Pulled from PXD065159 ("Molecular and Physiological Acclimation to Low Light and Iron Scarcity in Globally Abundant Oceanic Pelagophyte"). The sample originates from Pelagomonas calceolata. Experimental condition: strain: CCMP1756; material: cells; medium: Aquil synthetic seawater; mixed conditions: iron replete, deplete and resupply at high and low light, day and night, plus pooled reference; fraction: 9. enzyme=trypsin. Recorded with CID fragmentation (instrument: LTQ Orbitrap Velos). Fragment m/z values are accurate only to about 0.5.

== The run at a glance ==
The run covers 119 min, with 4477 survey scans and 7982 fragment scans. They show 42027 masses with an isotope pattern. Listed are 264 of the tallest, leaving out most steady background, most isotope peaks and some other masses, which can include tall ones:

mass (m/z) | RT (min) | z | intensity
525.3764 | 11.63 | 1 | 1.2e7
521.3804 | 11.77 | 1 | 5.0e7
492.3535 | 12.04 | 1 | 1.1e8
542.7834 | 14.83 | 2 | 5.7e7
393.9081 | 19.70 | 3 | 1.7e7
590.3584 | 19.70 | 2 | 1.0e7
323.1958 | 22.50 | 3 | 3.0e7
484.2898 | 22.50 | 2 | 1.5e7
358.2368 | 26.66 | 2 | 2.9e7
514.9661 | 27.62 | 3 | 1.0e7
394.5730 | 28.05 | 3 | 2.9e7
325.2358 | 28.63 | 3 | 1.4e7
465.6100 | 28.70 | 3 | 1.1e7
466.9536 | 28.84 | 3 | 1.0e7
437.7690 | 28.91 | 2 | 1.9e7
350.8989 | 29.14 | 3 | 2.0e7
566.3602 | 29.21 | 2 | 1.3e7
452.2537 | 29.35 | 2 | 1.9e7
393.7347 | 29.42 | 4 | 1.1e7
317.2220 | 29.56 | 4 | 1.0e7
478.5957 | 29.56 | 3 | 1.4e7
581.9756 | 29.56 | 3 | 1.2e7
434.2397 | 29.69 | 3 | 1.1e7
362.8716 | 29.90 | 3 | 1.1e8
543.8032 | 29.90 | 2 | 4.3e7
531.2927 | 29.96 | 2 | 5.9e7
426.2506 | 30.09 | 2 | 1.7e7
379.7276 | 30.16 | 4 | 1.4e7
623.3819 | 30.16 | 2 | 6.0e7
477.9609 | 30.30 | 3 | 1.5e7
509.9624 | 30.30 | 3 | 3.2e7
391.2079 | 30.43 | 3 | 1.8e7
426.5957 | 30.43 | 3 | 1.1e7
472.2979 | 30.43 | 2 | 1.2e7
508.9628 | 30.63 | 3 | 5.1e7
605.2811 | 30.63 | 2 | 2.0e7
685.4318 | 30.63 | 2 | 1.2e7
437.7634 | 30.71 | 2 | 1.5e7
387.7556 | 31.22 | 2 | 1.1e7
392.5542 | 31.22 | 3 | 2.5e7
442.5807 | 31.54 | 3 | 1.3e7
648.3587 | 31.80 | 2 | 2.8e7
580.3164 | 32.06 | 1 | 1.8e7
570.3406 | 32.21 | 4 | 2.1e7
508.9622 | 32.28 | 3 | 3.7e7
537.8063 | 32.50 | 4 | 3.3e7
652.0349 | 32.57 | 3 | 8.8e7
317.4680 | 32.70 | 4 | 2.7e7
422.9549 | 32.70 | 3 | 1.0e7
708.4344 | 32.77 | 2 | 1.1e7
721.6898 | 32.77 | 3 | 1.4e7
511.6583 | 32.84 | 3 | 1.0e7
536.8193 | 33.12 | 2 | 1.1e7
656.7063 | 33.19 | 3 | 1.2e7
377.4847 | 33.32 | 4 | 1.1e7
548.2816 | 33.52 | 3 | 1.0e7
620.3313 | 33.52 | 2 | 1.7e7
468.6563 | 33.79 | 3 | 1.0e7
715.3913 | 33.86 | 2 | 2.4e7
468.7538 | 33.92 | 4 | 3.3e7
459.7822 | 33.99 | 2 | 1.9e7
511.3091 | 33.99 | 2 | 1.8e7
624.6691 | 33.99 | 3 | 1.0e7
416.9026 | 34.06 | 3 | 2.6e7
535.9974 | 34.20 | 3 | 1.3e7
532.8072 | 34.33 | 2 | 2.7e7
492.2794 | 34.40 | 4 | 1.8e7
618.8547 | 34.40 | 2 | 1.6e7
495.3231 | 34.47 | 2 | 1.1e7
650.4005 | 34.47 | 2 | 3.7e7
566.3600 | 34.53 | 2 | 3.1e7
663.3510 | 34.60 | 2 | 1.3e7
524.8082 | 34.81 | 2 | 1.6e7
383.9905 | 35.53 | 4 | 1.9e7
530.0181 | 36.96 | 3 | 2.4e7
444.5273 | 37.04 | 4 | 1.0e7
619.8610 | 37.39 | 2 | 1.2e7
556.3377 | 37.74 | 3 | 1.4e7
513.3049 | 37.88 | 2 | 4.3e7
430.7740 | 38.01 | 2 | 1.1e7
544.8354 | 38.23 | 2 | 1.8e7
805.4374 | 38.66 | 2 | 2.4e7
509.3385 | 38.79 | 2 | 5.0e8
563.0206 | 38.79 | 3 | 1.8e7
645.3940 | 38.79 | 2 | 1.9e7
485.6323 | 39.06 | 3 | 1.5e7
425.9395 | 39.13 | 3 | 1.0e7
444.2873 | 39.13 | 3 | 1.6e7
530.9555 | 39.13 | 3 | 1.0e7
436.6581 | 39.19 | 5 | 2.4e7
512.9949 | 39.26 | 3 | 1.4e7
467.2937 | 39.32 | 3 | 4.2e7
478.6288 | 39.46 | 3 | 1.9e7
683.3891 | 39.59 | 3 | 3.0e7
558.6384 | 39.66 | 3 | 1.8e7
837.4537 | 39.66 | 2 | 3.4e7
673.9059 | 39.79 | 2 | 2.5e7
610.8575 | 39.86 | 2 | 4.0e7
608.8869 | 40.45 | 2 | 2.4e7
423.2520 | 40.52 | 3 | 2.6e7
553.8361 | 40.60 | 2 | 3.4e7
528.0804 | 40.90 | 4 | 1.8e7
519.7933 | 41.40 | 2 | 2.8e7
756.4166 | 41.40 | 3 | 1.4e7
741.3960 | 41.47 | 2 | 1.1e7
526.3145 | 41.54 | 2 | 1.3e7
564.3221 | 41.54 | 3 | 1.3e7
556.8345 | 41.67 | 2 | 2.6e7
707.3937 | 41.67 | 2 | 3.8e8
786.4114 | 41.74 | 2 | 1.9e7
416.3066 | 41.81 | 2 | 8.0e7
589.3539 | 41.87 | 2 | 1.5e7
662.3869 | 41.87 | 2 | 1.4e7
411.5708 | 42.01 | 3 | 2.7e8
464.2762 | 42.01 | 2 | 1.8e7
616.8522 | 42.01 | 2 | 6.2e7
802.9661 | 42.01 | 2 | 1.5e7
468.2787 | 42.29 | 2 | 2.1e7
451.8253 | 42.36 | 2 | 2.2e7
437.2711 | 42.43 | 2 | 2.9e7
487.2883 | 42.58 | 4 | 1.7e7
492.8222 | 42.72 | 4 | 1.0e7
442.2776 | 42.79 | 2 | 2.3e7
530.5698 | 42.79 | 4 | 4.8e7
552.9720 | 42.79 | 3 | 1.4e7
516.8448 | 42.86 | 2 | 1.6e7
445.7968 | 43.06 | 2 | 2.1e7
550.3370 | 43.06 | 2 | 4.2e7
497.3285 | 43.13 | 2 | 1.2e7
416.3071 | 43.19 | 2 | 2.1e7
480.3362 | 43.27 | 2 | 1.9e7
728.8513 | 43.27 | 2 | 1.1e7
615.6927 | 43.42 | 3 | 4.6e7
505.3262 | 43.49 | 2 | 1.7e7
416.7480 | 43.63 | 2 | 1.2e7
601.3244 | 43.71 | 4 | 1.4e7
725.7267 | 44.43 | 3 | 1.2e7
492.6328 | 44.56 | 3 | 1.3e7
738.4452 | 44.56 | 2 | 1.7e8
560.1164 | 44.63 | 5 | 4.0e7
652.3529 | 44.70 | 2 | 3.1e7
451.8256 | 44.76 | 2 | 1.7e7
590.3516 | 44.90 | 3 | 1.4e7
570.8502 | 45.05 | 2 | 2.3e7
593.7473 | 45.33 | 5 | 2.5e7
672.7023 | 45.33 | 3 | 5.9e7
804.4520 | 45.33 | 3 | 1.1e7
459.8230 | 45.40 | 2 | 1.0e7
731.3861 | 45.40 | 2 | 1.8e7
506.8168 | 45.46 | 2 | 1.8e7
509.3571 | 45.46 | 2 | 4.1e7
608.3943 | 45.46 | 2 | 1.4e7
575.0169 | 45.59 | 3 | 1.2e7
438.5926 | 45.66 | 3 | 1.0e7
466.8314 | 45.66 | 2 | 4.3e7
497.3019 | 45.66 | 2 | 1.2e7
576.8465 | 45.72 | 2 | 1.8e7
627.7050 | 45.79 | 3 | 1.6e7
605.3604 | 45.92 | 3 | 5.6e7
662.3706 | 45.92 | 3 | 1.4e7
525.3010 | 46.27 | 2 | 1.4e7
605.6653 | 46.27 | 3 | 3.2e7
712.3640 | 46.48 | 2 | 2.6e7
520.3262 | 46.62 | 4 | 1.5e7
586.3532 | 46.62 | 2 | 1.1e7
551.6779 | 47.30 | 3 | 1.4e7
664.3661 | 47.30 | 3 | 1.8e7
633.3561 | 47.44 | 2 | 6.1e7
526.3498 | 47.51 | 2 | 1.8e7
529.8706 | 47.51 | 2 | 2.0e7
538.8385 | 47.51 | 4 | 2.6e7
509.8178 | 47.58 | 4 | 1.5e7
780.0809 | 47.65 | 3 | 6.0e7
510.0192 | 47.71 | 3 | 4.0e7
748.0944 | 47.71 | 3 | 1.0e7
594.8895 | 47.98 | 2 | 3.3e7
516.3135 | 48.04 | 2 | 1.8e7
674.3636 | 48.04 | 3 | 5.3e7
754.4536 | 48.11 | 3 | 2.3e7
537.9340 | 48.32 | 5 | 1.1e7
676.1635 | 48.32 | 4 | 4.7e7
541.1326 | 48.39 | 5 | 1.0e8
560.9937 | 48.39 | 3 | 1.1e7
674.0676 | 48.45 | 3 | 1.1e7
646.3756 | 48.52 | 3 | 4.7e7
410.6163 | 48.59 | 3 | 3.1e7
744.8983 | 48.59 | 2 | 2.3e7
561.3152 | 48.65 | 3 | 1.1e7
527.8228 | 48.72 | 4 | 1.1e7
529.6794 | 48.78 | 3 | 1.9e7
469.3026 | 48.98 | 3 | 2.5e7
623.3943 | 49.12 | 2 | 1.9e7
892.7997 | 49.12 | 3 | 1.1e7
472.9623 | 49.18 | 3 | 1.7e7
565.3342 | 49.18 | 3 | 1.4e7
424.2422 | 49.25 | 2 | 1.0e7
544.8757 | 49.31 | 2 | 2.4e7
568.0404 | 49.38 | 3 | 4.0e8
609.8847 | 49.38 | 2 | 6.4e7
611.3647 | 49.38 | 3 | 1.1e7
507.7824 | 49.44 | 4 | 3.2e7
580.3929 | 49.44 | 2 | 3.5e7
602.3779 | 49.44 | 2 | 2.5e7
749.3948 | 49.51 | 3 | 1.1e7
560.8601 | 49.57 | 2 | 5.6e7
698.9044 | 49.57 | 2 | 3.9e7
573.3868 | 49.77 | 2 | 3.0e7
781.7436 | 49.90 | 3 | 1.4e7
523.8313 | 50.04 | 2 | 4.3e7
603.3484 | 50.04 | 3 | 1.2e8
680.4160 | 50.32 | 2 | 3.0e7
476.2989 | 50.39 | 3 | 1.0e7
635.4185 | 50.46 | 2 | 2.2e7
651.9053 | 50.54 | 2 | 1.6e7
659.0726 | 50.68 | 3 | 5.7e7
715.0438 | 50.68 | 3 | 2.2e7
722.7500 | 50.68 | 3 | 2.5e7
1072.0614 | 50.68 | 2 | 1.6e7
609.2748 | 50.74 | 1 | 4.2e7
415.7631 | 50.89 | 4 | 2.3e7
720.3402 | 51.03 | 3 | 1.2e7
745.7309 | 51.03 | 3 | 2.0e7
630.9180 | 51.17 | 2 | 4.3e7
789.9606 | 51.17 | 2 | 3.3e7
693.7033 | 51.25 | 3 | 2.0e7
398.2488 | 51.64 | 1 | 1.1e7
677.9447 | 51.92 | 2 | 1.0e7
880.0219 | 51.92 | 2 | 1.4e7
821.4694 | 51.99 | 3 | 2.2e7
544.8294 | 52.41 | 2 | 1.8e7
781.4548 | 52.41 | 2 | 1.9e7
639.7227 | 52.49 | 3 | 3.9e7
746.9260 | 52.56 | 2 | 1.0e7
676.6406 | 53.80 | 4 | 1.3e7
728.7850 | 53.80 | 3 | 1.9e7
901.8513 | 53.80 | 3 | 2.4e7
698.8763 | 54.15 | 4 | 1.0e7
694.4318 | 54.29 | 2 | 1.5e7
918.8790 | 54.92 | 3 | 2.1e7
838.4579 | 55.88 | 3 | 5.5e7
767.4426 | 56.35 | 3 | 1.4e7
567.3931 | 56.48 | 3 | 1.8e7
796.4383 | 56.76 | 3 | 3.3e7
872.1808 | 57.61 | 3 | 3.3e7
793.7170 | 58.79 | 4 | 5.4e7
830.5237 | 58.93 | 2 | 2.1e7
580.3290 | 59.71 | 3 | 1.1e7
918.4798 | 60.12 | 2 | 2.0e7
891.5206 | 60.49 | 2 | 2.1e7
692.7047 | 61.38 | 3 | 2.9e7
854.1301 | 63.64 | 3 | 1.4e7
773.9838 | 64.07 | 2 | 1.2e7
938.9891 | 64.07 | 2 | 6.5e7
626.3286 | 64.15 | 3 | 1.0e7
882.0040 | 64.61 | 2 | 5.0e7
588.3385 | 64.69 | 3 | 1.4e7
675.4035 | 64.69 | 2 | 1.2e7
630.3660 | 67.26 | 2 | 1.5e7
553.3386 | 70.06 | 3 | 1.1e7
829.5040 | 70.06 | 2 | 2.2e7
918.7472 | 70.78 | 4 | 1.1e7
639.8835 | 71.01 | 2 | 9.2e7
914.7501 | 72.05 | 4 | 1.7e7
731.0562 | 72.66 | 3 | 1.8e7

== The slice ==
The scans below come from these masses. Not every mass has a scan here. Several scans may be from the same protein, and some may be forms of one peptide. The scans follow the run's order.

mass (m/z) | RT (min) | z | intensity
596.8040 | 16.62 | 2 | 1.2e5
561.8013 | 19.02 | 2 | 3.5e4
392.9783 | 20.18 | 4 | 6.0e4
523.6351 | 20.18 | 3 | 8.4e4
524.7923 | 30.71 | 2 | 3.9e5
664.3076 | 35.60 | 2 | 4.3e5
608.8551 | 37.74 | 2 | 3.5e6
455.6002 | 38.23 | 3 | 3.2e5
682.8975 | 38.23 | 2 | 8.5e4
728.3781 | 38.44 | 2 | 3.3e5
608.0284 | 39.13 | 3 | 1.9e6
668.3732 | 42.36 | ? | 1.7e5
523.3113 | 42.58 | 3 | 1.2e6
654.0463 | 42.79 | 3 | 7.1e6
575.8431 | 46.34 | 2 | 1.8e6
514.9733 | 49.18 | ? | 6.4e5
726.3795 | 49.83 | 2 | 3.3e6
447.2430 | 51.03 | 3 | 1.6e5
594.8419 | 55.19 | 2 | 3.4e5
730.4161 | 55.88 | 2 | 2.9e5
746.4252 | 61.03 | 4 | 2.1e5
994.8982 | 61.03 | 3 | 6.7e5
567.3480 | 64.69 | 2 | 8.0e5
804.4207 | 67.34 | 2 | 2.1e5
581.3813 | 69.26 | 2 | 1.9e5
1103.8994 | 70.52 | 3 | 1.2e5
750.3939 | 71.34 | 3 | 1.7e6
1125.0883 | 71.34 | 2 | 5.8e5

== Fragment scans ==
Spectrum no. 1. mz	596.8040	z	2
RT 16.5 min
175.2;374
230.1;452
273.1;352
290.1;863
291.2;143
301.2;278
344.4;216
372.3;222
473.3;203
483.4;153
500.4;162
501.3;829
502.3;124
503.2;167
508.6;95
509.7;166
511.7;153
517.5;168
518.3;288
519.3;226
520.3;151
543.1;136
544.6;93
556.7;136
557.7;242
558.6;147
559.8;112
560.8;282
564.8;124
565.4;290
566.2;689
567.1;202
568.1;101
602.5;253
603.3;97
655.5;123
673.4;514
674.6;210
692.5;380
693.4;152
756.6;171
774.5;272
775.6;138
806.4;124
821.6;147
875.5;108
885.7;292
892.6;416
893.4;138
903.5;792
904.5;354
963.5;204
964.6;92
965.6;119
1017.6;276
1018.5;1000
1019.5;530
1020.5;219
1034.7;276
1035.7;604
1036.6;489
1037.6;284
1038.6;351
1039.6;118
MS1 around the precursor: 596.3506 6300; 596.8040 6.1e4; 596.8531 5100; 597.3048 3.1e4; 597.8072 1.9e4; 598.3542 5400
Fragment assignments:
175.2 y1
290.1 y2
520.3 y4
692.5 y6
892.6 y8
301.2 b1
372.3 b2
501.3 b3
602.5 b4
673.4 b5
774.5 b6
903.5 b7
1018.5 b8
503.2 y4-NH3
483.4 b3-H2O
344.4 a2
473.3 a3
674.6 b5 isotope
693.4 y6 isotope
775.6 b6 isotope
904.5 b7 isotope
1019.5 b8 isotope
Putative peptide: (+229.16)-AAETATEDR
Probability: 99%
Protein: Phospholipid-transporting ATPase (PECAL_5P15960, A0A8J2SPA8)

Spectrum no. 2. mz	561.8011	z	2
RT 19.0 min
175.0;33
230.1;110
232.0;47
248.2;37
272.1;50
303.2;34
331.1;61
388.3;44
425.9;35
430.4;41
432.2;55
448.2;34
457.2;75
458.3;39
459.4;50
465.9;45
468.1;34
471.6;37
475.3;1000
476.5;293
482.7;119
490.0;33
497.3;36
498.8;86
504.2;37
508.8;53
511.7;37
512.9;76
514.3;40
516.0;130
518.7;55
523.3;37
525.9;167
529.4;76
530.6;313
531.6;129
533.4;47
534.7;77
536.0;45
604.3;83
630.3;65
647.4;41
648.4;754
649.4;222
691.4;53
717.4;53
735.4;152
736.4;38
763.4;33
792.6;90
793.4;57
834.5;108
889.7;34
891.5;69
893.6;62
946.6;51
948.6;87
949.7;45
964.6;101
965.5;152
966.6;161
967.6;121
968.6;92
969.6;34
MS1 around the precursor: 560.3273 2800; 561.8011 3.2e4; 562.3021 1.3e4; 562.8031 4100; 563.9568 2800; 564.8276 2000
Fragment assignments:
388.3 y4
475.3 y5
691.4 y7
792.6 y8
533.4 b3
648.4 b4
735.4 b5
834.5 b6
891.5 b7
948.6 b8
717.4 b5-H2O
303.2 a1
649.4 b4 isotope
736.4 b5 isotope
949.7 b8 isotope
Putative peptide: (+229.16)-TTTDSVGGR
Probability: 99%
Protein: SET domain-containing protein (PCAL00307_LOCUS19392, A0A7S4ECF3)

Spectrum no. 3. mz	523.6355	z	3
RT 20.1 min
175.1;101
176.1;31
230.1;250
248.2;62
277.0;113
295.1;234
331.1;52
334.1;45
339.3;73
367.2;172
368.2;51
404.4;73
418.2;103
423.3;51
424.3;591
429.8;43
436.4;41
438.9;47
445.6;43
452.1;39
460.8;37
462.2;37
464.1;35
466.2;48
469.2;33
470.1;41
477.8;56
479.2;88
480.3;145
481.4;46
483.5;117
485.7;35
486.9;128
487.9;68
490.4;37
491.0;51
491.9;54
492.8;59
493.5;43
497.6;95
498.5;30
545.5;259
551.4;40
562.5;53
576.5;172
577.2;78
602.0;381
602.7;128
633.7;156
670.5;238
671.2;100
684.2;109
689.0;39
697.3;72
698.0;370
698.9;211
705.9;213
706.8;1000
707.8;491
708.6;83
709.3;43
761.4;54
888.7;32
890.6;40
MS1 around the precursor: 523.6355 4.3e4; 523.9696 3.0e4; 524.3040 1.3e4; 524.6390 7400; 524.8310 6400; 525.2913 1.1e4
Fragment assignments:
175.1 y1
418.2 y3
545.5 y8++
602.0 y9++
367.2 b1
480.3 b2
551.4 b3
483.5 b5++
576.5 b7++
633.7 b8++
698.0 b9++
368.2 b1 isotope
Putative peptide: (+229.16)-HIAGK(+229.16)GENER
Probability: 95%
Protein: EF-hand domain-containing protein (PECAL_3P20030, A0A8J2WKT0)

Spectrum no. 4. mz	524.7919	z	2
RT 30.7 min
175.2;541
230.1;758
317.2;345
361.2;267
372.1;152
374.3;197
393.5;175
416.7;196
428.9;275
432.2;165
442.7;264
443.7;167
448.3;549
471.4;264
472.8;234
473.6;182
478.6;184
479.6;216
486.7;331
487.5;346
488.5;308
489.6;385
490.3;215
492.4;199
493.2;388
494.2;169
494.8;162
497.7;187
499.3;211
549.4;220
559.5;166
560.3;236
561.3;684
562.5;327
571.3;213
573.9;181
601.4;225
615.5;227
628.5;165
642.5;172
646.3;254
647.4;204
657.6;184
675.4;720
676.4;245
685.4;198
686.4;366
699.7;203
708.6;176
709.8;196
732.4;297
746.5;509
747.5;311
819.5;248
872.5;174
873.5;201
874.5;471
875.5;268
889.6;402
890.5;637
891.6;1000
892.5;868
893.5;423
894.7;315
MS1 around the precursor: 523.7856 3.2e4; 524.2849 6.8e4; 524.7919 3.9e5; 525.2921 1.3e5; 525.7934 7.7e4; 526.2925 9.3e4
Fragment assignments:
175.2 y1
374.3 y3
601.4 y5
732.4 y6
317.2 b1
448.3 b2
561.3 b3
675.4 b4
746.5 b5
874.5 b6
562.5 b3 isotope
676.4 b4 isotope
747.5 b5 isotope
875.5 b6 isotope
Putative peptide: (+229.16)-SMINAQR
Probability: 90%
Protein: MPN domain-containing protein (PCAL00307_LOCUS5925, A0A6S8TAE2)

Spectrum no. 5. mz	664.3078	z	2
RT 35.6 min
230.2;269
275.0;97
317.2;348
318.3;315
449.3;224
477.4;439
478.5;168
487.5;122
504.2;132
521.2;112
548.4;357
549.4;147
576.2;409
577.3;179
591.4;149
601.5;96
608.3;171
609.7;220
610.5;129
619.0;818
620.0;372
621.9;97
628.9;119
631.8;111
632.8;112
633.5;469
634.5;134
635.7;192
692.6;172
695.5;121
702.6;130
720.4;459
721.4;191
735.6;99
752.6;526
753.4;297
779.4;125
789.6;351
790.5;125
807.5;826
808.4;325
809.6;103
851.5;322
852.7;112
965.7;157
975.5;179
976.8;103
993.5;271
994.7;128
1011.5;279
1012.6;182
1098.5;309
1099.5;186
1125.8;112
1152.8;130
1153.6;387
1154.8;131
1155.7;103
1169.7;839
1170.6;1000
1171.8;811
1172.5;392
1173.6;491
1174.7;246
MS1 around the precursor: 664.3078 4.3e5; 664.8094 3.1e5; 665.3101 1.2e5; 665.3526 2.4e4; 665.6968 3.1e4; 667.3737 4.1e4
Fragment assignments:
521.2 y3
608.3 y4
752.6 y6
851.5 y7
1011.5 y8
477.4 b2
633.5 b4
720.4 b5
807.5 b6
993.5 b7
1153.6 b8
975.5 b7-H2O
449.3 a2
548.4 a3
779.4 a6
317.2 b1 or y2-H2O
478.5 b2 isotope
634.5 b4 isotope
721.4 b5 isotope
753.4 y6 isotope
808.4 b6 isotope
994.7 b7 isotope
1012.6 y8 isotope
Putative peptide: (+229.16)-SC(+57.02)VGSSWC(+57.02)R
Probability: 99%
Protein: Rieske domain-containing protein (PECAL_2P02240, A0A8J2WYU7)

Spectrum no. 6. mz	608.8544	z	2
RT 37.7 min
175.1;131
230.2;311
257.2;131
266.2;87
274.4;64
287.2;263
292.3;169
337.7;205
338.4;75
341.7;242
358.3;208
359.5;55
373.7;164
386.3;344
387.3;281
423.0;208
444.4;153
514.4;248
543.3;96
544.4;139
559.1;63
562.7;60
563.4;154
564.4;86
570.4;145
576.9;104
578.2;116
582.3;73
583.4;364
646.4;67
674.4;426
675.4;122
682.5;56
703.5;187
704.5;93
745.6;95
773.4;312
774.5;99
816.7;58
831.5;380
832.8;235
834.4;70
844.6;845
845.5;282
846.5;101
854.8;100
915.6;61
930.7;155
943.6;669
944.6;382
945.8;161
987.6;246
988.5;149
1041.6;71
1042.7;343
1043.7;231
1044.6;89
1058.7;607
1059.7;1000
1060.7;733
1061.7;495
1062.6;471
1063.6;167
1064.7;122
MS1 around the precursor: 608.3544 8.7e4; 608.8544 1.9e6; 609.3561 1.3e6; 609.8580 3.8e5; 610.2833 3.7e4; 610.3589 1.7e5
Fragment assignments:
175.1 y1
274.4 y2
444.4 y4
543.3 y5
703.5 y6
831.5 y7
930.7 y8
287.2 b1
386.3 b2
514.4 b3
674.4 b4
773.4 b5
844.6 b6
943.6 b7
1042.7 b8
358.3 a2
646.4 a4
915.6 a7
675.4 b4 isotope
704.5 y6 isotope
774.5 b5 isotope
845.5 b6 isotope
944.6 b7 isotope
1043.7 b8 isotope
Putative peptide: (+229.16)-GVQC(+57.02)VAVVR
Probability: 99%
Protein: NAD(P)-binding domain-containing protein (PECAL_1P04250, A0A8J2WR76)

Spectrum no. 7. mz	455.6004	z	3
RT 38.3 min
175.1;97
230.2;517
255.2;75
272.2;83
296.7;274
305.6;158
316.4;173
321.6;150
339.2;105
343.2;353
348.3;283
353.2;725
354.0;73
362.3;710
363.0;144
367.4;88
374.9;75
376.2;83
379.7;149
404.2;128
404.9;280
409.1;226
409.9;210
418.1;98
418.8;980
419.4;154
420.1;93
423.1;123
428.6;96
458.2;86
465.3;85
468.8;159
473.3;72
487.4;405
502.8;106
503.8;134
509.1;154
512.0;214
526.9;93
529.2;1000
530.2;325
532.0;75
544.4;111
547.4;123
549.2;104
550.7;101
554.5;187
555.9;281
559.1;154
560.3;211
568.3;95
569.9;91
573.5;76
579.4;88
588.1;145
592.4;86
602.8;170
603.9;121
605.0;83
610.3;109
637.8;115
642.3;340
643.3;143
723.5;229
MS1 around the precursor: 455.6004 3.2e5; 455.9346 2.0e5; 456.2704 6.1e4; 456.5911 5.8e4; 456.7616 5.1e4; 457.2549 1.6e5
Fragment assignments:
175.1 y1
272.2 y2
343.2 y3
458.2 y4
529.2 y5
642.3 y6
321.6 y6++
610.3 b4
723.5 b5
362.3 b5++
418.8 b6++
512.0 b8++
547.4 b9++
353.2 b5-H2O++
339.2 a1
530.2 y5 isotope
643.3 y6 isotope
Putative peptide: (+229.16)-HAATLLADAPR
Probability: 99%
Protein: Uncharacterized protein (PECAL_5P12920, A0A8J2STN8)

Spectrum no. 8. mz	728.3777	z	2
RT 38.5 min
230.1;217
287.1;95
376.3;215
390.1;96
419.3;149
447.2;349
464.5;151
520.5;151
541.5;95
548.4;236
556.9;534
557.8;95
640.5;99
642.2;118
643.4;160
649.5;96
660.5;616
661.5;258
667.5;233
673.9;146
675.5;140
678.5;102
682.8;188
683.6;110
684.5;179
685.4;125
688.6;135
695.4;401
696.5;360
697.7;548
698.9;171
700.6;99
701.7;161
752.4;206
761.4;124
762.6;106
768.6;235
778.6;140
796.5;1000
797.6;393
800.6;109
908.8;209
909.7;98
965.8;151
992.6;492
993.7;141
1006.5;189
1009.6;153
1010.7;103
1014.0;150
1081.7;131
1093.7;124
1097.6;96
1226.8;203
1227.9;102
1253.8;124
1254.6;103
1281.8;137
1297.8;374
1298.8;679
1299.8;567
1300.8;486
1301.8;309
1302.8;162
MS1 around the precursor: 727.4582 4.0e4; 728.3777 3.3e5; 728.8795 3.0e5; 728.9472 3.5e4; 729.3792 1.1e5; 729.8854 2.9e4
Fragment assignments:
660.5 y6
761.4 y7
1009.6 y9
287.1 b1
447.2 b2
548.4 b3
695.4 b4
796.5 b5
992.6 b7
1093.7 b8
1281.8 b10
643.4 y6-NH3
419.3 a2
520.5 a3
667.5 a4
1253.8 a10
661.5 y6 isotope
797.6 b5 isotope
993.7 b7 isotope
1010.7 y9 isotope
Putative peptide: (+229.16)-GC(+57.02)TFTPVTTSR
Probability: 99%
Protein: Uncharacterized protein (PCAL00307_LOCUS8337, A0A7S3ZSW4)

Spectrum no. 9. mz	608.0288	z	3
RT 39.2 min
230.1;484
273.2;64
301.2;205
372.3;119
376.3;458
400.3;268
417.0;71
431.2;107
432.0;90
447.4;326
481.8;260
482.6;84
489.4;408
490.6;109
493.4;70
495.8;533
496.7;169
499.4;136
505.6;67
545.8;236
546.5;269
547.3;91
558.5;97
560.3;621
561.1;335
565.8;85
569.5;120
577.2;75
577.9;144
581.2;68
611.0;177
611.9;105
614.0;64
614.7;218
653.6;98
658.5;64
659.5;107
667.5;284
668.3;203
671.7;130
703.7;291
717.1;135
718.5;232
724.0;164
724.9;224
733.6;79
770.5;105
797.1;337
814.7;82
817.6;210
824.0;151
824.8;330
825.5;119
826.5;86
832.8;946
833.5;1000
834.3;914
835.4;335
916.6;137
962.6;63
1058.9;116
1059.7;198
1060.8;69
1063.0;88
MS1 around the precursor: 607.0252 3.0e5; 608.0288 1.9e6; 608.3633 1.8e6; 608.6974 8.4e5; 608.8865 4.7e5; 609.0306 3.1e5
Fragment assignments:
376.3 y1
489.4 y2
703.7 y4
832.8 y5
417.0 y5++
717.1 y8++
495.8 b4++
560.3 b5++
611.0 b6++
667.5 b7++
724.0 b8++
658.5 b7-H2O++
833.5 a3
490.6 y2 isotope
Putative peptide: (+229.16)-C(+57.02)K(+229.16)NEETILK(+229.16)
Probability: 99%
Protein: J domain-containing protein (PCAL00307_LOCUS17455, A0A7S4A3P1)

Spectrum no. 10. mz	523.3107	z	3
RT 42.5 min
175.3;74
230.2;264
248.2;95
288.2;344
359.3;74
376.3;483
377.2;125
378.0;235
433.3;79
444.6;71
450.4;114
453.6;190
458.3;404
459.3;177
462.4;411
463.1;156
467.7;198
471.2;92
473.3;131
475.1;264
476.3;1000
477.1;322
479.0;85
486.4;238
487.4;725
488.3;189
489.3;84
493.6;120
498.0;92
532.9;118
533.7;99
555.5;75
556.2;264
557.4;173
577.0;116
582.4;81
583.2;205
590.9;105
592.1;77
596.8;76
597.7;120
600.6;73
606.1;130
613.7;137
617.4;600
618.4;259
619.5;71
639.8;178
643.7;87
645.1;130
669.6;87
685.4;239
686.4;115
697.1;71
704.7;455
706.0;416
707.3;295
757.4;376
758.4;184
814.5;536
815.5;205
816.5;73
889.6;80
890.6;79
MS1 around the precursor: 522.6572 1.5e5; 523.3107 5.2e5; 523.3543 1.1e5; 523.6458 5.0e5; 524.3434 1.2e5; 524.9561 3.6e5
Fragment assignments:
376.3 y1
617.4 y3
378.0 y4++
458.3 b2
685.4 b4
814.5 b5
476.3 b6++
532.9 b7++
596.8 b8++
359.3 y1-NH3
433.3 y5-H2O++
377.2 y1 isotope
618.4 y3 isotope
686.4 b4 isotope
815.5 b5 isotope
Putative peptide: (+229.16)-LDVQEHLQK(+229.16)
Probability: 99%
Protein: RIB43A-like with coiled-coils protein 2 (PECAL_2P06380, A0A8J2SH22)

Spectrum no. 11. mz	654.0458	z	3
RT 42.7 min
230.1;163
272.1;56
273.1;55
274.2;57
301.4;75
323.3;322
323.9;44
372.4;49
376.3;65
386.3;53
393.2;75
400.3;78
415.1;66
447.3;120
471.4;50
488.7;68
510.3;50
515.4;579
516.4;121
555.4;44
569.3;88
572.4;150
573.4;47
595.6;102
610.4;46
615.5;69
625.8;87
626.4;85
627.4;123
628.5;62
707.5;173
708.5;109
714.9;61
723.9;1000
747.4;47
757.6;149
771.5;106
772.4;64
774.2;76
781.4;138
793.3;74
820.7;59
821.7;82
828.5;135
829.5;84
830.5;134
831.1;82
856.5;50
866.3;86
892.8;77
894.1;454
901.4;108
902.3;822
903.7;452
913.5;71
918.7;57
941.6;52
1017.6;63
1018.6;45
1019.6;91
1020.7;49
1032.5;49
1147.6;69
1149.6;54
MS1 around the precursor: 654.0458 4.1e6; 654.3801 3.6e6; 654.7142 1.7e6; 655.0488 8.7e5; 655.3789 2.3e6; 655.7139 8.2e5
Fragment assignments:
323.3 y3++
918.7 y6
1019.6 y7
510.3 y7++
595.6 y9++
723.9 y12++
781.4 y13++
301.4 b1
400.3 b2
515.4 b3
572.4 b4
771.5 b6
828.5 b7
941.6 b8
471.4 b8++
627.4 y3-H2O
901.4 y6-NH3
821.7 y14-H2O++
830.5 y14++ or y5-NH3
516.4 b3 isotope
573.4 b4 isotope
772.4 b6 isotope
829.5 b7 isotope
1020.7 y7 isotope
Putative peptide: (+229.16)-AVDGAQGLTASDLK(+229.16)R
Probability: 99%
Protein: Uncharacterized protein (PECAL_2P14690, A0A8J2SEN4)

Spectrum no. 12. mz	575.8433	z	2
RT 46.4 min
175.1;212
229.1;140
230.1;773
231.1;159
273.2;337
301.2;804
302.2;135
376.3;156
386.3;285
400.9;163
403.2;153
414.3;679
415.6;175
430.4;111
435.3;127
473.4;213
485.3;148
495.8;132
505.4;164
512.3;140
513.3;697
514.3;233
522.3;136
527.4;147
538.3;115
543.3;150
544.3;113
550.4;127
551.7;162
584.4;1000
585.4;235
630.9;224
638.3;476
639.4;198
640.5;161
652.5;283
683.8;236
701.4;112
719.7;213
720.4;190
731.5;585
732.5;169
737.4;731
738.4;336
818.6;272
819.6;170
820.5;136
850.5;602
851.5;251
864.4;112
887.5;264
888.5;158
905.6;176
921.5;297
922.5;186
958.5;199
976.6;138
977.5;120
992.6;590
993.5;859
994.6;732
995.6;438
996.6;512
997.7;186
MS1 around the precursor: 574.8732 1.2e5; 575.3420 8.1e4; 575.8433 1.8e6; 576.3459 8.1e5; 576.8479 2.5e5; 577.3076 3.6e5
Fragment assignments:
175.1 y1
638.3 y6
737.4 y7
850.5 y8
301.2 b1
414.3 b2
513.3 b3
584.4 b4
731.5 b5
818.6 b6
905.6 b7
976.6 b8
229.1 y2-NH3
403.2 y4-NH3
720.4 y7-NH3
887.5 b7-H2O
958.5 b8-H2O
273.2 a1
386.3 a2
485.3 a3
514.3 b3 isotope
585.4 b4 isotope
639.4 y6 isotope
732.5 b5 isotope
738.4 y7 isotope
819.6 b6 isotope
851.5 y8 isotope
888.5 b7-H2O isotope
Putative peptide: (+229.16)-AIVAFSSAR
Probability: 99%
Protein: Methyltransferase type 11 domain-containing protein (PCAL00307_LOCUS15788, A0A7S4A104)

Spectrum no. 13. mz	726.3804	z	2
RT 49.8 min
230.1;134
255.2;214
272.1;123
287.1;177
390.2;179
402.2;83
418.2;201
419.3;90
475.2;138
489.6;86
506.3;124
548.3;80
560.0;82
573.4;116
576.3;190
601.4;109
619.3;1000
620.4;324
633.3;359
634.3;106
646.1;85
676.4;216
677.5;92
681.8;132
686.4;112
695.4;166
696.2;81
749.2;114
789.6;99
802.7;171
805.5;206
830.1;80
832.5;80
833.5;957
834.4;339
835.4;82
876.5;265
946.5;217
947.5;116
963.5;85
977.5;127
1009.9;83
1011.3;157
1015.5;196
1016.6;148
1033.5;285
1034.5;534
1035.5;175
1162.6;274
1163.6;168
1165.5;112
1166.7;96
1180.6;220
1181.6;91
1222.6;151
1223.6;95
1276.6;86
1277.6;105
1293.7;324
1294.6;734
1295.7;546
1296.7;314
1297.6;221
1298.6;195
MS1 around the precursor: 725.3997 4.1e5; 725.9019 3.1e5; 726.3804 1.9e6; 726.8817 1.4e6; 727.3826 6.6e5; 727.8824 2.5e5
Fragment assignments:
272.1 y2
506.3 y4
619.3 y5
876.5 y8
977.5 y9
1034.5 y10
1165.5 y11
287.1 b1
418.2 b2
475.2 b3
576.3 b4
633.3 b5
833.5 b7
946.5 b8
1033.5 b9
1180.6 b10
1277.6 b11
255.2 y2-NH3
402.2 y3-NH3
686.4 b6-H2O
1015.5 b9-H2O
1162.6 b10-H2O
390.2 a2
548.3 a4
676.4 a6
805.5 a7
620.4 y5 isotope
634.3 b5 isotope
834.4 b7 isotope
947.5 b8 isotope
1016.6 b9-H2O isotope
1035.5 y10 isotope
1163.6 b10-H2O isotope
1166.7 y11 isotope
1181.6 b10 isotope
Putative peptide: (+229.16)-GMGTGAELSFPR
Probability: 99%
Protein: J domain-containing protein (PCAL00307_LOCUS17455, A0A7S4A3P1)

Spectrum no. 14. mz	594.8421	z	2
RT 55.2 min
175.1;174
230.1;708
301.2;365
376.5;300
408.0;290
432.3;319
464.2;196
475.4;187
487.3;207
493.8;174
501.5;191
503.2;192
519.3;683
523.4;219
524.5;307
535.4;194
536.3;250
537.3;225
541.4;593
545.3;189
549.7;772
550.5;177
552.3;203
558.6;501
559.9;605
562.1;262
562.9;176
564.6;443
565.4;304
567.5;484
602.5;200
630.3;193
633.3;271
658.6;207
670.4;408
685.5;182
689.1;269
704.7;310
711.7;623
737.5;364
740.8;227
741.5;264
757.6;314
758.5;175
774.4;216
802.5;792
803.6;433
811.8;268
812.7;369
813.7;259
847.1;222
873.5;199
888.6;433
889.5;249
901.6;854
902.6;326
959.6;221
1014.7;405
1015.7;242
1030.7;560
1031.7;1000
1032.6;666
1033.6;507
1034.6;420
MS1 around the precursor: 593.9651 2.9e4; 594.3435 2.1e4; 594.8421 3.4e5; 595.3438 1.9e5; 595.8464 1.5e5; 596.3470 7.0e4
Fragment assignments:
175.1 y1
670.4 y5
757.6 y6
888.6 y7
301.2 b1
432.3 b2
519.3 b3
802.5 b5
901.6 b6
1014.7 b7
774.4 a5
873.5 a6
758.5 y6 isotope
803.6 b5 isotope
889.5 y7 isotope
902.6 b6 isotope
1015.7 b7 isotope
Putative peptide: (+229.16)-AMSPWVLR
Probability: 99%
Protein: DNA-directed RNA polymerase subunit (PECAL_4P12840, A0A8J2SW67)

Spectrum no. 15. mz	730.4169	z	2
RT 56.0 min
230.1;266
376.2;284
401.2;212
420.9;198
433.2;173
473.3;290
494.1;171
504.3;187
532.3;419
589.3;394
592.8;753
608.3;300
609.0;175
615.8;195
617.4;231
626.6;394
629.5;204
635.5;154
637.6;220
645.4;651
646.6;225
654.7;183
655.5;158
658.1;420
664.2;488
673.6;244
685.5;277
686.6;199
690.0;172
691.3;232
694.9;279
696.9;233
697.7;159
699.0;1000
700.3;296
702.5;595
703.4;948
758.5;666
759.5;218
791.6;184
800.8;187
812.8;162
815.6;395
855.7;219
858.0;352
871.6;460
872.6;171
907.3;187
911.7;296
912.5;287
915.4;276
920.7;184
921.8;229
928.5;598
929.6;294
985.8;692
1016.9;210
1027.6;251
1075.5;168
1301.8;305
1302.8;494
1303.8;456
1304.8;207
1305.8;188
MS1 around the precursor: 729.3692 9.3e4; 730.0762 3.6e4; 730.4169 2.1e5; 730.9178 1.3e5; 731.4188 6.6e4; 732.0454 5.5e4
Fragment assignments:
376.2 y4
433.2 y5
589.3 y7
702.5 y8
815.6 y9
928.5 y10
401.2 b2
645.4 b4
758.5 b5
871.6 b6
1027.6 b8
504.3 a3
617.4 a4
532.3 y6 or b3
759.5 b5 isotope
872.6 b6 isotope
929.6 y10 isotope
Putative peptide: (+229.16)-GNMLLLGVGGSGR
Probability: 99%
Protein: AAA+ ATPase domain-containing protein (PECAL_5P20510, A0A8J2SZZ7)

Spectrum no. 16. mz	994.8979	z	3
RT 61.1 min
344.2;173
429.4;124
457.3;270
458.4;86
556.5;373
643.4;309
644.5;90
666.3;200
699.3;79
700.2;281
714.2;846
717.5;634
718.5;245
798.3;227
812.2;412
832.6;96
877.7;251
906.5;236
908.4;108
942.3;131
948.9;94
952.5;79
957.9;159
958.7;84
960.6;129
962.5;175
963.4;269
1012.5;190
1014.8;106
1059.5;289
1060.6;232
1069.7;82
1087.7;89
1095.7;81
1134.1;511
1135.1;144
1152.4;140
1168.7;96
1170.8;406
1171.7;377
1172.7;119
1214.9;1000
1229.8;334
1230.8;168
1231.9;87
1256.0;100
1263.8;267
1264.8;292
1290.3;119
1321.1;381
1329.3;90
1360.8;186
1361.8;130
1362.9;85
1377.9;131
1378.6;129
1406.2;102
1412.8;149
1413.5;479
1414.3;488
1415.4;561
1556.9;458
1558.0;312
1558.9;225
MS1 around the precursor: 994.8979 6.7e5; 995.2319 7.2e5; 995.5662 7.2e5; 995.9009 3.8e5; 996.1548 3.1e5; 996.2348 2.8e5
Fragment assignments:
717.5 y7
832.6 y8
960.6 y9
1059.5 y10
1229.8 y12
1360.8 y13
1556.9 y15
957.9 y16++
1014.8 y17++
1170.8 y20++
1263.8 y22++
344.2 b1
457.3 b2
556.5 b3
643.4 b4
1069.7 b8
714.2 b9++
812.2 b11++
877.7 b12++
906.5 b13++
962.5 b14++
1012.5 b15++
1134.1 b17++
1290.3 b20++
699.3 y7-H2O
948.9 y16-H2O++
429.4 a2
458.4 b2 isotope
644.5 b4 isotope
718.5 y7 isotope
1060.6 y10 isotope
1230.8 y12 isotope
1361.8 y13 isotope
1558.0 y15 isotope
Putative peptide: (+229.16)-NIVSPQSNK(+229.16)PVMGIVQDSLLASAR
Probability: 99%
Protein: DNA-directed RNA polymerase subunit (PECAL_4P12840, A0A8J2SW67)

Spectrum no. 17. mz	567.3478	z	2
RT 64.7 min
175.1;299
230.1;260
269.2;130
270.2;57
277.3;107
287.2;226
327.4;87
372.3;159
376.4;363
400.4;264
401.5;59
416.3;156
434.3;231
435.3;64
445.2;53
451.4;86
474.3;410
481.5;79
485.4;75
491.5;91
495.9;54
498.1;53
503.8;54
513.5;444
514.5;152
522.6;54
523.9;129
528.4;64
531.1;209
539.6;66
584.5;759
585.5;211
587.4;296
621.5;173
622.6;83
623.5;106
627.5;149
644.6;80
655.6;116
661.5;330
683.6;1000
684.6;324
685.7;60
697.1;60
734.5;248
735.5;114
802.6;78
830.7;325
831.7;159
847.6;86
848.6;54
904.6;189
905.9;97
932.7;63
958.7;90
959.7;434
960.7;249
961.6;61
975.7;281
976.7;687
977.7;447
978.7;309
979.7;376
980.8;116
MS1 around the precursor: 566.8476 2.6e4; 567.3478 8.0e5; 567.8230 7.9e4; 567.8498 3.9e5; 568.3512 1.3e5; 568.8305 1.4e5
Fragment assignments:
175.1 y1
451.4 y3
621.5 y5
734.5 y6
847.6 y7
400.4 b2
513.5 b3
584.5 b4
683.6 b5
830.7 b6
959.7 b7
434.3 y3-NH3
372.3 a2
485.4 a3
655.6 a5
802.6 a6
287.2 b1 or y2-NH3
401.5 b2 isotope
435.3 y3-NH3 isotope
514.5 b3 isotope
585.5 b4 isotope
622.6 y5 isotope
684.6 b5 isotope
735.5 y6 isotope
831.7 b6 isotope
848.6 y7 isotope
960.7 b7 isotope
Putative peptide: (+229.16)-GLLAVFER
Probability: 99%
Protein: MI domain-containing protein (PECAL_3P26320, A0A8J2SIE4)

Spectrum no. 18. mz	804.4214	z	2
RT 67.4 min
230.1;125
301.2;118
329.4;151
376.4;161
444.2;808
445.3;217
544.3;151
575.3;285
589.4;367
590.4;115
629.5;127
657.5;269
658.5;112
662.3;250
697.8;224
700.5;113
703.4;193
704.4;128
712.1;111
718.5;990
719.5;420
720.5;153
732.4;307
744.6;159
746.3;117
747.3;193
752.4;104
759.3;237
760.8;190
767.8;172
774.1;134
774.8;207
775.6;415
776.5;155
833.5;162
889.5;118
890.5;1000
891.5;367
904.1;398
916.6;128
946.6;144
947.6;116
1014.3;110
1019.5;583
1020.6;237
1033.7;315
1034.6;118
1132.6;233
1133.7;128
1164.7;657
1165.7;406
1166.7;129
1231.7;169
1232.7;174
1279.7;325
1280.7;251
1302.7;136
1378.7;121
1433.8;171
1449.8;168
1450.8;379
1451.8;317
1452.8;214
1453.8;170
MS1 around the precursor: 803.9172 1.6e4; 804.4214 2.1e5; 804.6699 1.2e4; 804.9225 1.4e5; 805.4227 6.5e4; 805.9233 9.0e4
Fragment assignments:
589.4 y5
718.5 y6
833.5 y7
946.6 y8
1033.7 y9
1164.7 y10
1279.7 y11
329.4 b1
444.2 b2
575.3 b3
662.3 b4
775.6 b5
890.5 b6
1019.5 b7
1132.6 b8
1231.7 b9
1302.7 b10
1433.8 b11
301.2 a1
445.3 b2 isotope
590.4 y5 isotope
719.5 y6 isotope
776.5 b5 isotope
891.5 b6 isotope
1020.6 b7 isotope
1034.6 y9 isotope
1133.7 b8 isotope
1165.7 y10 isotope
1280.7 y11 isotope
Putative peptide: (+229.16)-VDMSLDELVAMR
Probability: 99%
Protein: Uncharacterized protein (PECAL_1P09220, A0A8J2WRN2)

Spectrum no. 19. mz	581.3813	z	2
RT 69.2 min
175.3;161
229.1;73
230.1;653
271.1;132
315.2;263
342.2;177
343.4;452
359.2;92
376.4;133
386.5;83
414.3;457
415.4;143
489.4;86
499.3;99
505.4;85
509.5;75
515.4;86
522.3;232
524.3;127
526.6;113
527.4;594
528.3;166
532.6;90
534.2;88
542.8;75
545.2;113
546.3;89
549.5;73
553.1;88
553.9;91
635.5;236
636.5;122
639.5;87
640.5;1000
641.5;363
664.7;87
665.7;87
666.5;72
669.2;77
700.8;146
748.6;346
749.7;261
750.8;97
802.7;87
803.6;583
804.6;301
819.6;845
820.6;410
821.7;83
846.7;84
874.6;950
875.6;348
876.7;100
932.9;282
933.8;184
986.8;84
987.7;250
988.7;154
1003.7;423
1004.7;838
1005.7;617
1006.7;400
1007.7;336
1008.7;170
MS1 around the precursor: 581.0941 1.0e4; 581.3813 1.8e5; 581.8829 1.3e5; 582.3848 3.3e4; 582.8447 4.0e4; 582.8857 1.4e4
Fragment assignments:
175.3 y1
359.2 y3
522.3 y4
635.5 y5
748.6 y6
819.6 y7
343.4 b1
414.3 b2
527.4 b3
640.5 b4
803.6 b5
874.6 b6
987.7 b7
509.5 b3-H2O
315.2 a1
386.5 a2
415.4 b2 isotope
528.3 b3 isotope
636.5 y5 isotope
641.5 b4 isotope
804.6 b5 isotope
820.6 y7 isotope
875.6 b6 isotope
988.7 b7 isotope
Putative peptide: (+229.16)-LALLYALR
Probability: 99%
Protein: Vacuolar protein sorting-associated protein 45 (PECAL_3P09350, A0A8J2SE02)

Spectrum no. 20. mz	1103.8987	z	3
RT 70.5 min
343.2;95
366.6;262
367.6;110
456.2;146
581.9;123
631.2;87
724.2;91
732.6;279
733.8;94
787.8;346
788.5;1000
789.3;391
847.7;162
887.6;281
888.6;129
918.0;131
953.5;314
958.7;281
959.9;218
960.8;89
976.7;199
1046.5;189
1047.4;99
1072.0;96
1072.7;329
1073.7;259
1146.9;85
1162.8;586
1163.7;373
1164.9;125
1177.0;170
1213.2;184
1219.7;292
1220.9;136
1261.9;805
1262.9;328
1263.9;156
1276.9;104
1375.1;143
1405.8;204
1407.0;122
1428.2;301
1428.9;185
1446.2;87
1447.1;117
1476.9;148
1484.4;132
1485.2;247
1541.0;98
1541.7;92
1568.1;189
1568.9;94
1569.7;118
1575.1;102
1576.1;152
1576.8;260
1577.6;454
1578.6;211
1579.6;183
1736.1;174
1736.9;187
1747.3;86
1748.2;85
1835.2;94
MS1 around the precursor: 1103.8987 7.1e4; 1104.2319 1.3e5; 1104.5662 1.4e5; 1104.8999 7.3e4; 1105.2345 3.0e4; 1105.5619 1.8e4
Fragment assignments:
732.6 y4
847.7 y5
976.7 y6
1162.8 y7
581.9 y7++
918.0 y14++
953.5 y15++
1046.5 y17++
1177.0 y19++
1484.4 y25++
788.5 b5
887.6 b6
958.7 b7
1072.7 b8
1219.7 b9
1405.8 b11
1476.9 b12
1428.9 y10-NH3
1261.9 y8 or y21++
789.3 b5 isotope
888.6 b6 isotope
959.9 b7 isotope
1073.7 b8 isotope
1163.7 y7 isotope
1220.9 b9 isotope
1407.0 b11 isotope
Putative peptide: (+229.16)-LLGC(+57.02)DVANFGEASGDEALVWEDK(+229.16)LSR
Probability: 99%
Protein: Rieske domain-containing protein (PECAL_2P02240, A0A8J2WYU7)

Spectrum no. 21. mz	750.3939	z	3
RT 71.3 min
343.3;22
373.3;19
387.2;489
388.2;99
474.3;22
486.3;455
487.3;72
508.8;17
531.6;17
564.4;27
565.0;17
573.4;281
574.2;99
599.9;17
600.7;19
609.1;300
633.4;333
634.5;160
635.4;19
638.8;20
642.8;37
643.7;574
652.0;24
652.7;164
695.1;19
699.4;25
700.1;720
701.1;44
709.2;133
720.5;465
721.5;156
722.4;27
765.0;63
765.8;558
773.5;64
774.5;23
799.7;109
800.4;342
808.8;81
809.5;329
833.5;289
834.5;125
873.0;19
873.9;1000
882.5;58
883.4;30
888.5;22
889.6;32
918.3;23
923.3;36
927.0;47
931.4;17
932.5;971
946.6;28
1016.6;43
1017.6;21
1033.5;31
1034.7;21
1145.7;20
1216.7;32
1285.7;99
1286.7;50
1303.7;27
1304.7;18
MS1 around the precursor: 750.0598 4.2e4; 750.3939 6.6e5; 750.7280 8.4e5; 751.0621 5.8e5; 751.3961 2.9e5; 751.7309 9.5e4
Fragment assignments:
387.2 y3
486.3 y4
633.4 y5
720.5 y6
833.5 y7
946.6 y8
1033.5 y9
343.3 b1
474.3 b2
773.5 b5
1016.6 b7
1145.7 b8
573.4 b8++
1216.7 b9
609.1 b9++
1303.7 b10
652.7 b10++
709.2 b11++
765.8 b12++
808.8 b13++
882.5 b14++
932.5 b15++
1285.7 b10-H2O
643.7 b10-H2O++
700.1 b11-H2O++
388.2 y3 isotope
487.3 y4 isotope
634.5 y5 isotope
721.5 y6 isotope
774.5 b5 isotope
834.5 y7 isotope
1017.6 b7 isotope
1034.7 y9 isotope
1286.7 b10-H2O isotope
1304.7 b10 isotope
Putative peptide: (+229.16)-IMGLEDQEASLISFVPDR
Probability: 99%
Protein: NAD(P)-binding domain-containing protein (PECAL_5P25770, A0A8J2SVE1)

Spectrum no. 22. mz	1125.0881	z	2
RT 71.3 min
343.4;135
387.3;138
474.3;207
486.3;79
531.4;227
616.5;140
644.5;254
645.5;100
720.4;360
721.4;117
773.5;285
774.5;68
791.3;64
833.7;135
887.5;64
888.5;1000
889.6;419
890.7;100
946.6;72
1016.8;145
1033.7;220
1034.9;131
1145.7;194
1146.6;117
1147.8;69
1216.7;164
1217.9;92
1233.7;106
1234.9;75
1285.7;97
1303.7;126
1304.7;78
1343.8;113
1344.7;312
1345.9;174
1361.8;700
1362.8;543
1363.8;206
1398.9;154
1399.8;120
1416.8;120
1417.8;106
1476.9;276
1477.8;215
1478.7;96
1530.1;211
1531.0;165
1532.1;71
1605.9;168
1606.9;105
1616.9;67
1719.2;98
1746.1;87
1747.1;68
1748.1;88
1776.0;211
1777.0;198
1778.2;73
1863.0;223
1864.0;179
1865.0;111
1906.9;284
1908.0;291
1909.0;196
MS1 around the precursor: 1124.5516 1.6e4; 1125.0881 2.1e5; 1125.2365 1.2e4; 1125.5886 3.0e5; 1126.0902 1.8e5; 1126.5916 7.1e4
Same neutral mass as scan 21, at another charge and at about the same time. The peaks in common include that scan's b9, b10, y3, y4, y6, y7, y8 and y9.
Fragment assignments:
387.3 y3
486.3 y4
720.4 y6
833.7 y7
946.6 y8
1033.7 y9
1233.7 y11
1361.8 y12
1476.9 y13
1605.9 y14
1776.0 y16
1906.9 y17
343.4 b1
474.3 b2
531.4 b3
644.5 b4
773.5 b5
888.5 b6
1145.7 b8
1216.7 b9
1303.7 b10
1416.8 b11
1616.9 b13
1863.0 b15
1343.8 y12-H2O
1344.7 y12-NH3
1285.7 b10-H2O
616.5 a4
645.5 b4 isotope
721.4 y6 isotope
774.5 b5 isotope
889.6 b6 isotope
1146.6 b8 isotope
1217.9 b9 isotope
1234.9 y11 isotope
1304.7 b10 isotope
1345.9 y12-NH3 isotope
1362.8 y12 isotope
1417.8 b11 isotope
1477.8 y13 isotope
1606.9 y14 isotope
1777.0 y16 isotope
1864.0 b15 isotope
1908.0 y17 isotope
Putative peptide: (+229.16)-IMGLEDQEASLISFVPDR
Probability: 99%
Protein: NAD(P)-binding domain-containing protein (PECAL_5P25770, A0A8J2SVE1)

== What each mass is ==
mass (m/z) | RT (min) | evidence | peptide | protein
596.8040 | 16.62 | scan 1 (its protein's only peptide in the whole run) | (+229.16)-AAETATEDR | Phospholipid-transporting ATPase (A0A8J2SPA8) (rests on one peptide)
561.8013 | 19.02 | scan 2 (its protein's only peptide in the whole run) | (+229.16)-TTTDSVGGR | SET domain-containing protein (A0A7S4ECF3) (rests on one peptide)
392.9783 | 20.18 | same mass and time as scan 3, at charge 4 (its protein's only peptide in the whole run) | (+229.16)-HIAGK(+229.16)GENER | EF-hand domain-containing protein (A0A8J2WKT0) (rests on one peptide)
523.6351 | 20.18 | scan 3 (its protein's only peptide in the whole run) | (+229.16)-HIAGK(+229.16)GENER | EF-hand domain-containing protein (A0A8J2WKT0) (rests on one peptide)
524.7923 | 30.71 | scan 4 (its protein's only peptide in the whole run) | (+229.16)-SMINAQR | MPN domain-containing protein (A0A6S8TAE2) (rests on one peptide)
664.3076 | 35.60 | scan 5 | (+229.16)-SC(+57.02)VGSSWC(+57.02)R | Rieske domain-containing protein (A0A8J2WYU7)
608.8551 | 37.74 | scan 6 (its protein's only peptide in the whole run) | (+229.16)-GVQC(+57.02)VAVVR | NAD(P)-binding domain-containing protein (A0A8J2WR76) (rests on one peptide)
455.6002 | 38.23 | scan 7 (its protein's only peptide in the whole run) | (+229.16)-HAATLLADAPR | Uncharacterized protein (A0A8J2STN8) (rests on one peptide)
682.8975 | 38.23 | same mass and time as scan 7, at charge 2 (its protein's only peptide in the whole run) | (+229.16)-HAATLLADAPR | Uncharacterized protein (A0A8J2STN8) (rests on one peptide)
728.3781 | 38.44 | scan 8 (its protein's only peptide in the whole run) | (+229.16)-GC(+57.02)TFTPVTTSR | Uncharacterized protein (A0A7S3ZSW4) (rests on one peptide)
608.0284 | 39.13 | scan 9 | (+229.16)-C(+57.02)K(+229.16)NEETILK(+229.16) | J domain-containing protein (A0A7S4A3P1)
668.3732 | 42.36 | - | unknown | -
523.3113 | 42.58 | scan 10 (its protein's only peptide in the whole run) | (+229.16)-LDVQEHLQK(+229.16) | RIB43A-like with coiled-coils protein 2 (A0A8J2SH22) (rests on one peptide)
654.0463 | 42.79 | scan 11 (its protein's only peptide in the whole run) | (+229.16)-AVDGAQGLTASDLK(+229.16)R | Uncharacterized protein (A0A8J2SEN4) (rests on one peptide)
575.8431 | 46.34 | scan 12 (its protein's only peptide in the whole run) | (+229.16)-AIVAFSSAR | Methyltransferase type 11 domain-containing protein (A0A7S4A104) (rests on one peptide)
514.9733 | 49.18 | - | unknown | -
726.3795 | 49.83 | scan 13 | (+229.16)-GMGTGAELSFPR | J domain-containing protein (A0A7S4A3P1)
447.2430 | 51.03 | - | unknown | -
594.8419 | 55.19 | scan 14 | (+229.16)-AMSPWVLR | DNA-directed RNA polymerase subunit (A0A8J2SW67)
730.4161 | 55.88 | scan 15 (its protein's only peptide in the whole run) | (+229.16)-GNMLLLGVGGSGR | AAA+ ATPase domain-containing protein (A0A8J2SZZ7) (rests on one peptide)
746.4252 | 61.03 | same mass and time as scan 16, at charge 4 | (+229.16)-NIVSPQSNK(+229.16)PVMGIVQDSLLASAR | DNA-directed RNA polymerase subunit (A0A8J2SW67)
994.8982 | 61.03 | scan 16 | (+229.16)-NIVSPQSNK(+229.16)PVMGIVQDSLLASAR | DNA-directed RNA polymerase subunit (A0A8J2SW67)
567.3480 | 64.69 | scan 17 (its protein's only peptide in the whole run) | (+229.16)-GLLAVFER | MI domain-containing protein (A0A8J2SIE4) (rests on one peptide)
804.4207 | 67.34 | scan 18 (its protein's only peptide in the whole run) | (+229.16)-VDMSLDELVAMR | Uncharacterized protein (A0A8J2WRN2) (rests on one peptide)
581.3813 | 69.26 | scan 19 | (+229.16)-LALLYALR | Vacuolar protein sorting-associated protein 45 (A0A8J2SE02)
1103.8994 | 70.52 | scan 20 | (+229.16)-LLGC(+57.02)DVANFGEASGDEALVWEDK(+229.16)LSR | Rieske domain-containing protein (A0A8J2WYU7)
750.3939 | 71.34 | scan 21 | (+229.16)-IMGLEDQEASLISFVPDR | NAD(P)-binding domain-containing protein (A0A8J2SVE1)
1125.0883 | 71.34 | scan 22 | (+229.16)-IMGLEDQEASLISFVPDR | NAD(P)-binding domain-containing protein (A0A8J2SVE1)

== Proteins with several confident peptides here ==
- Scans 5 and 20: 2 peptides of Rieske domain-containing protein (PECAL_2P02240, A0A8J2WYU7). These scans cover residues 388-413 and 703-711 of its 1062 residues.
- Scans 9 and 13: 2 peptides of J domain-containing protein (PCAL00307_LOCUS17455, A0A7S4A3P1). These scans cover residues 351-359 and 365-376 of its 492 residues.
- Scans 14 and 16: 2 peptides of DNA-directed RNA polymerase subunit (PECAL_4P12840, A0A8J2SW67). These scans cover residues 514-537 and 1218-1225 of its 1723 residues.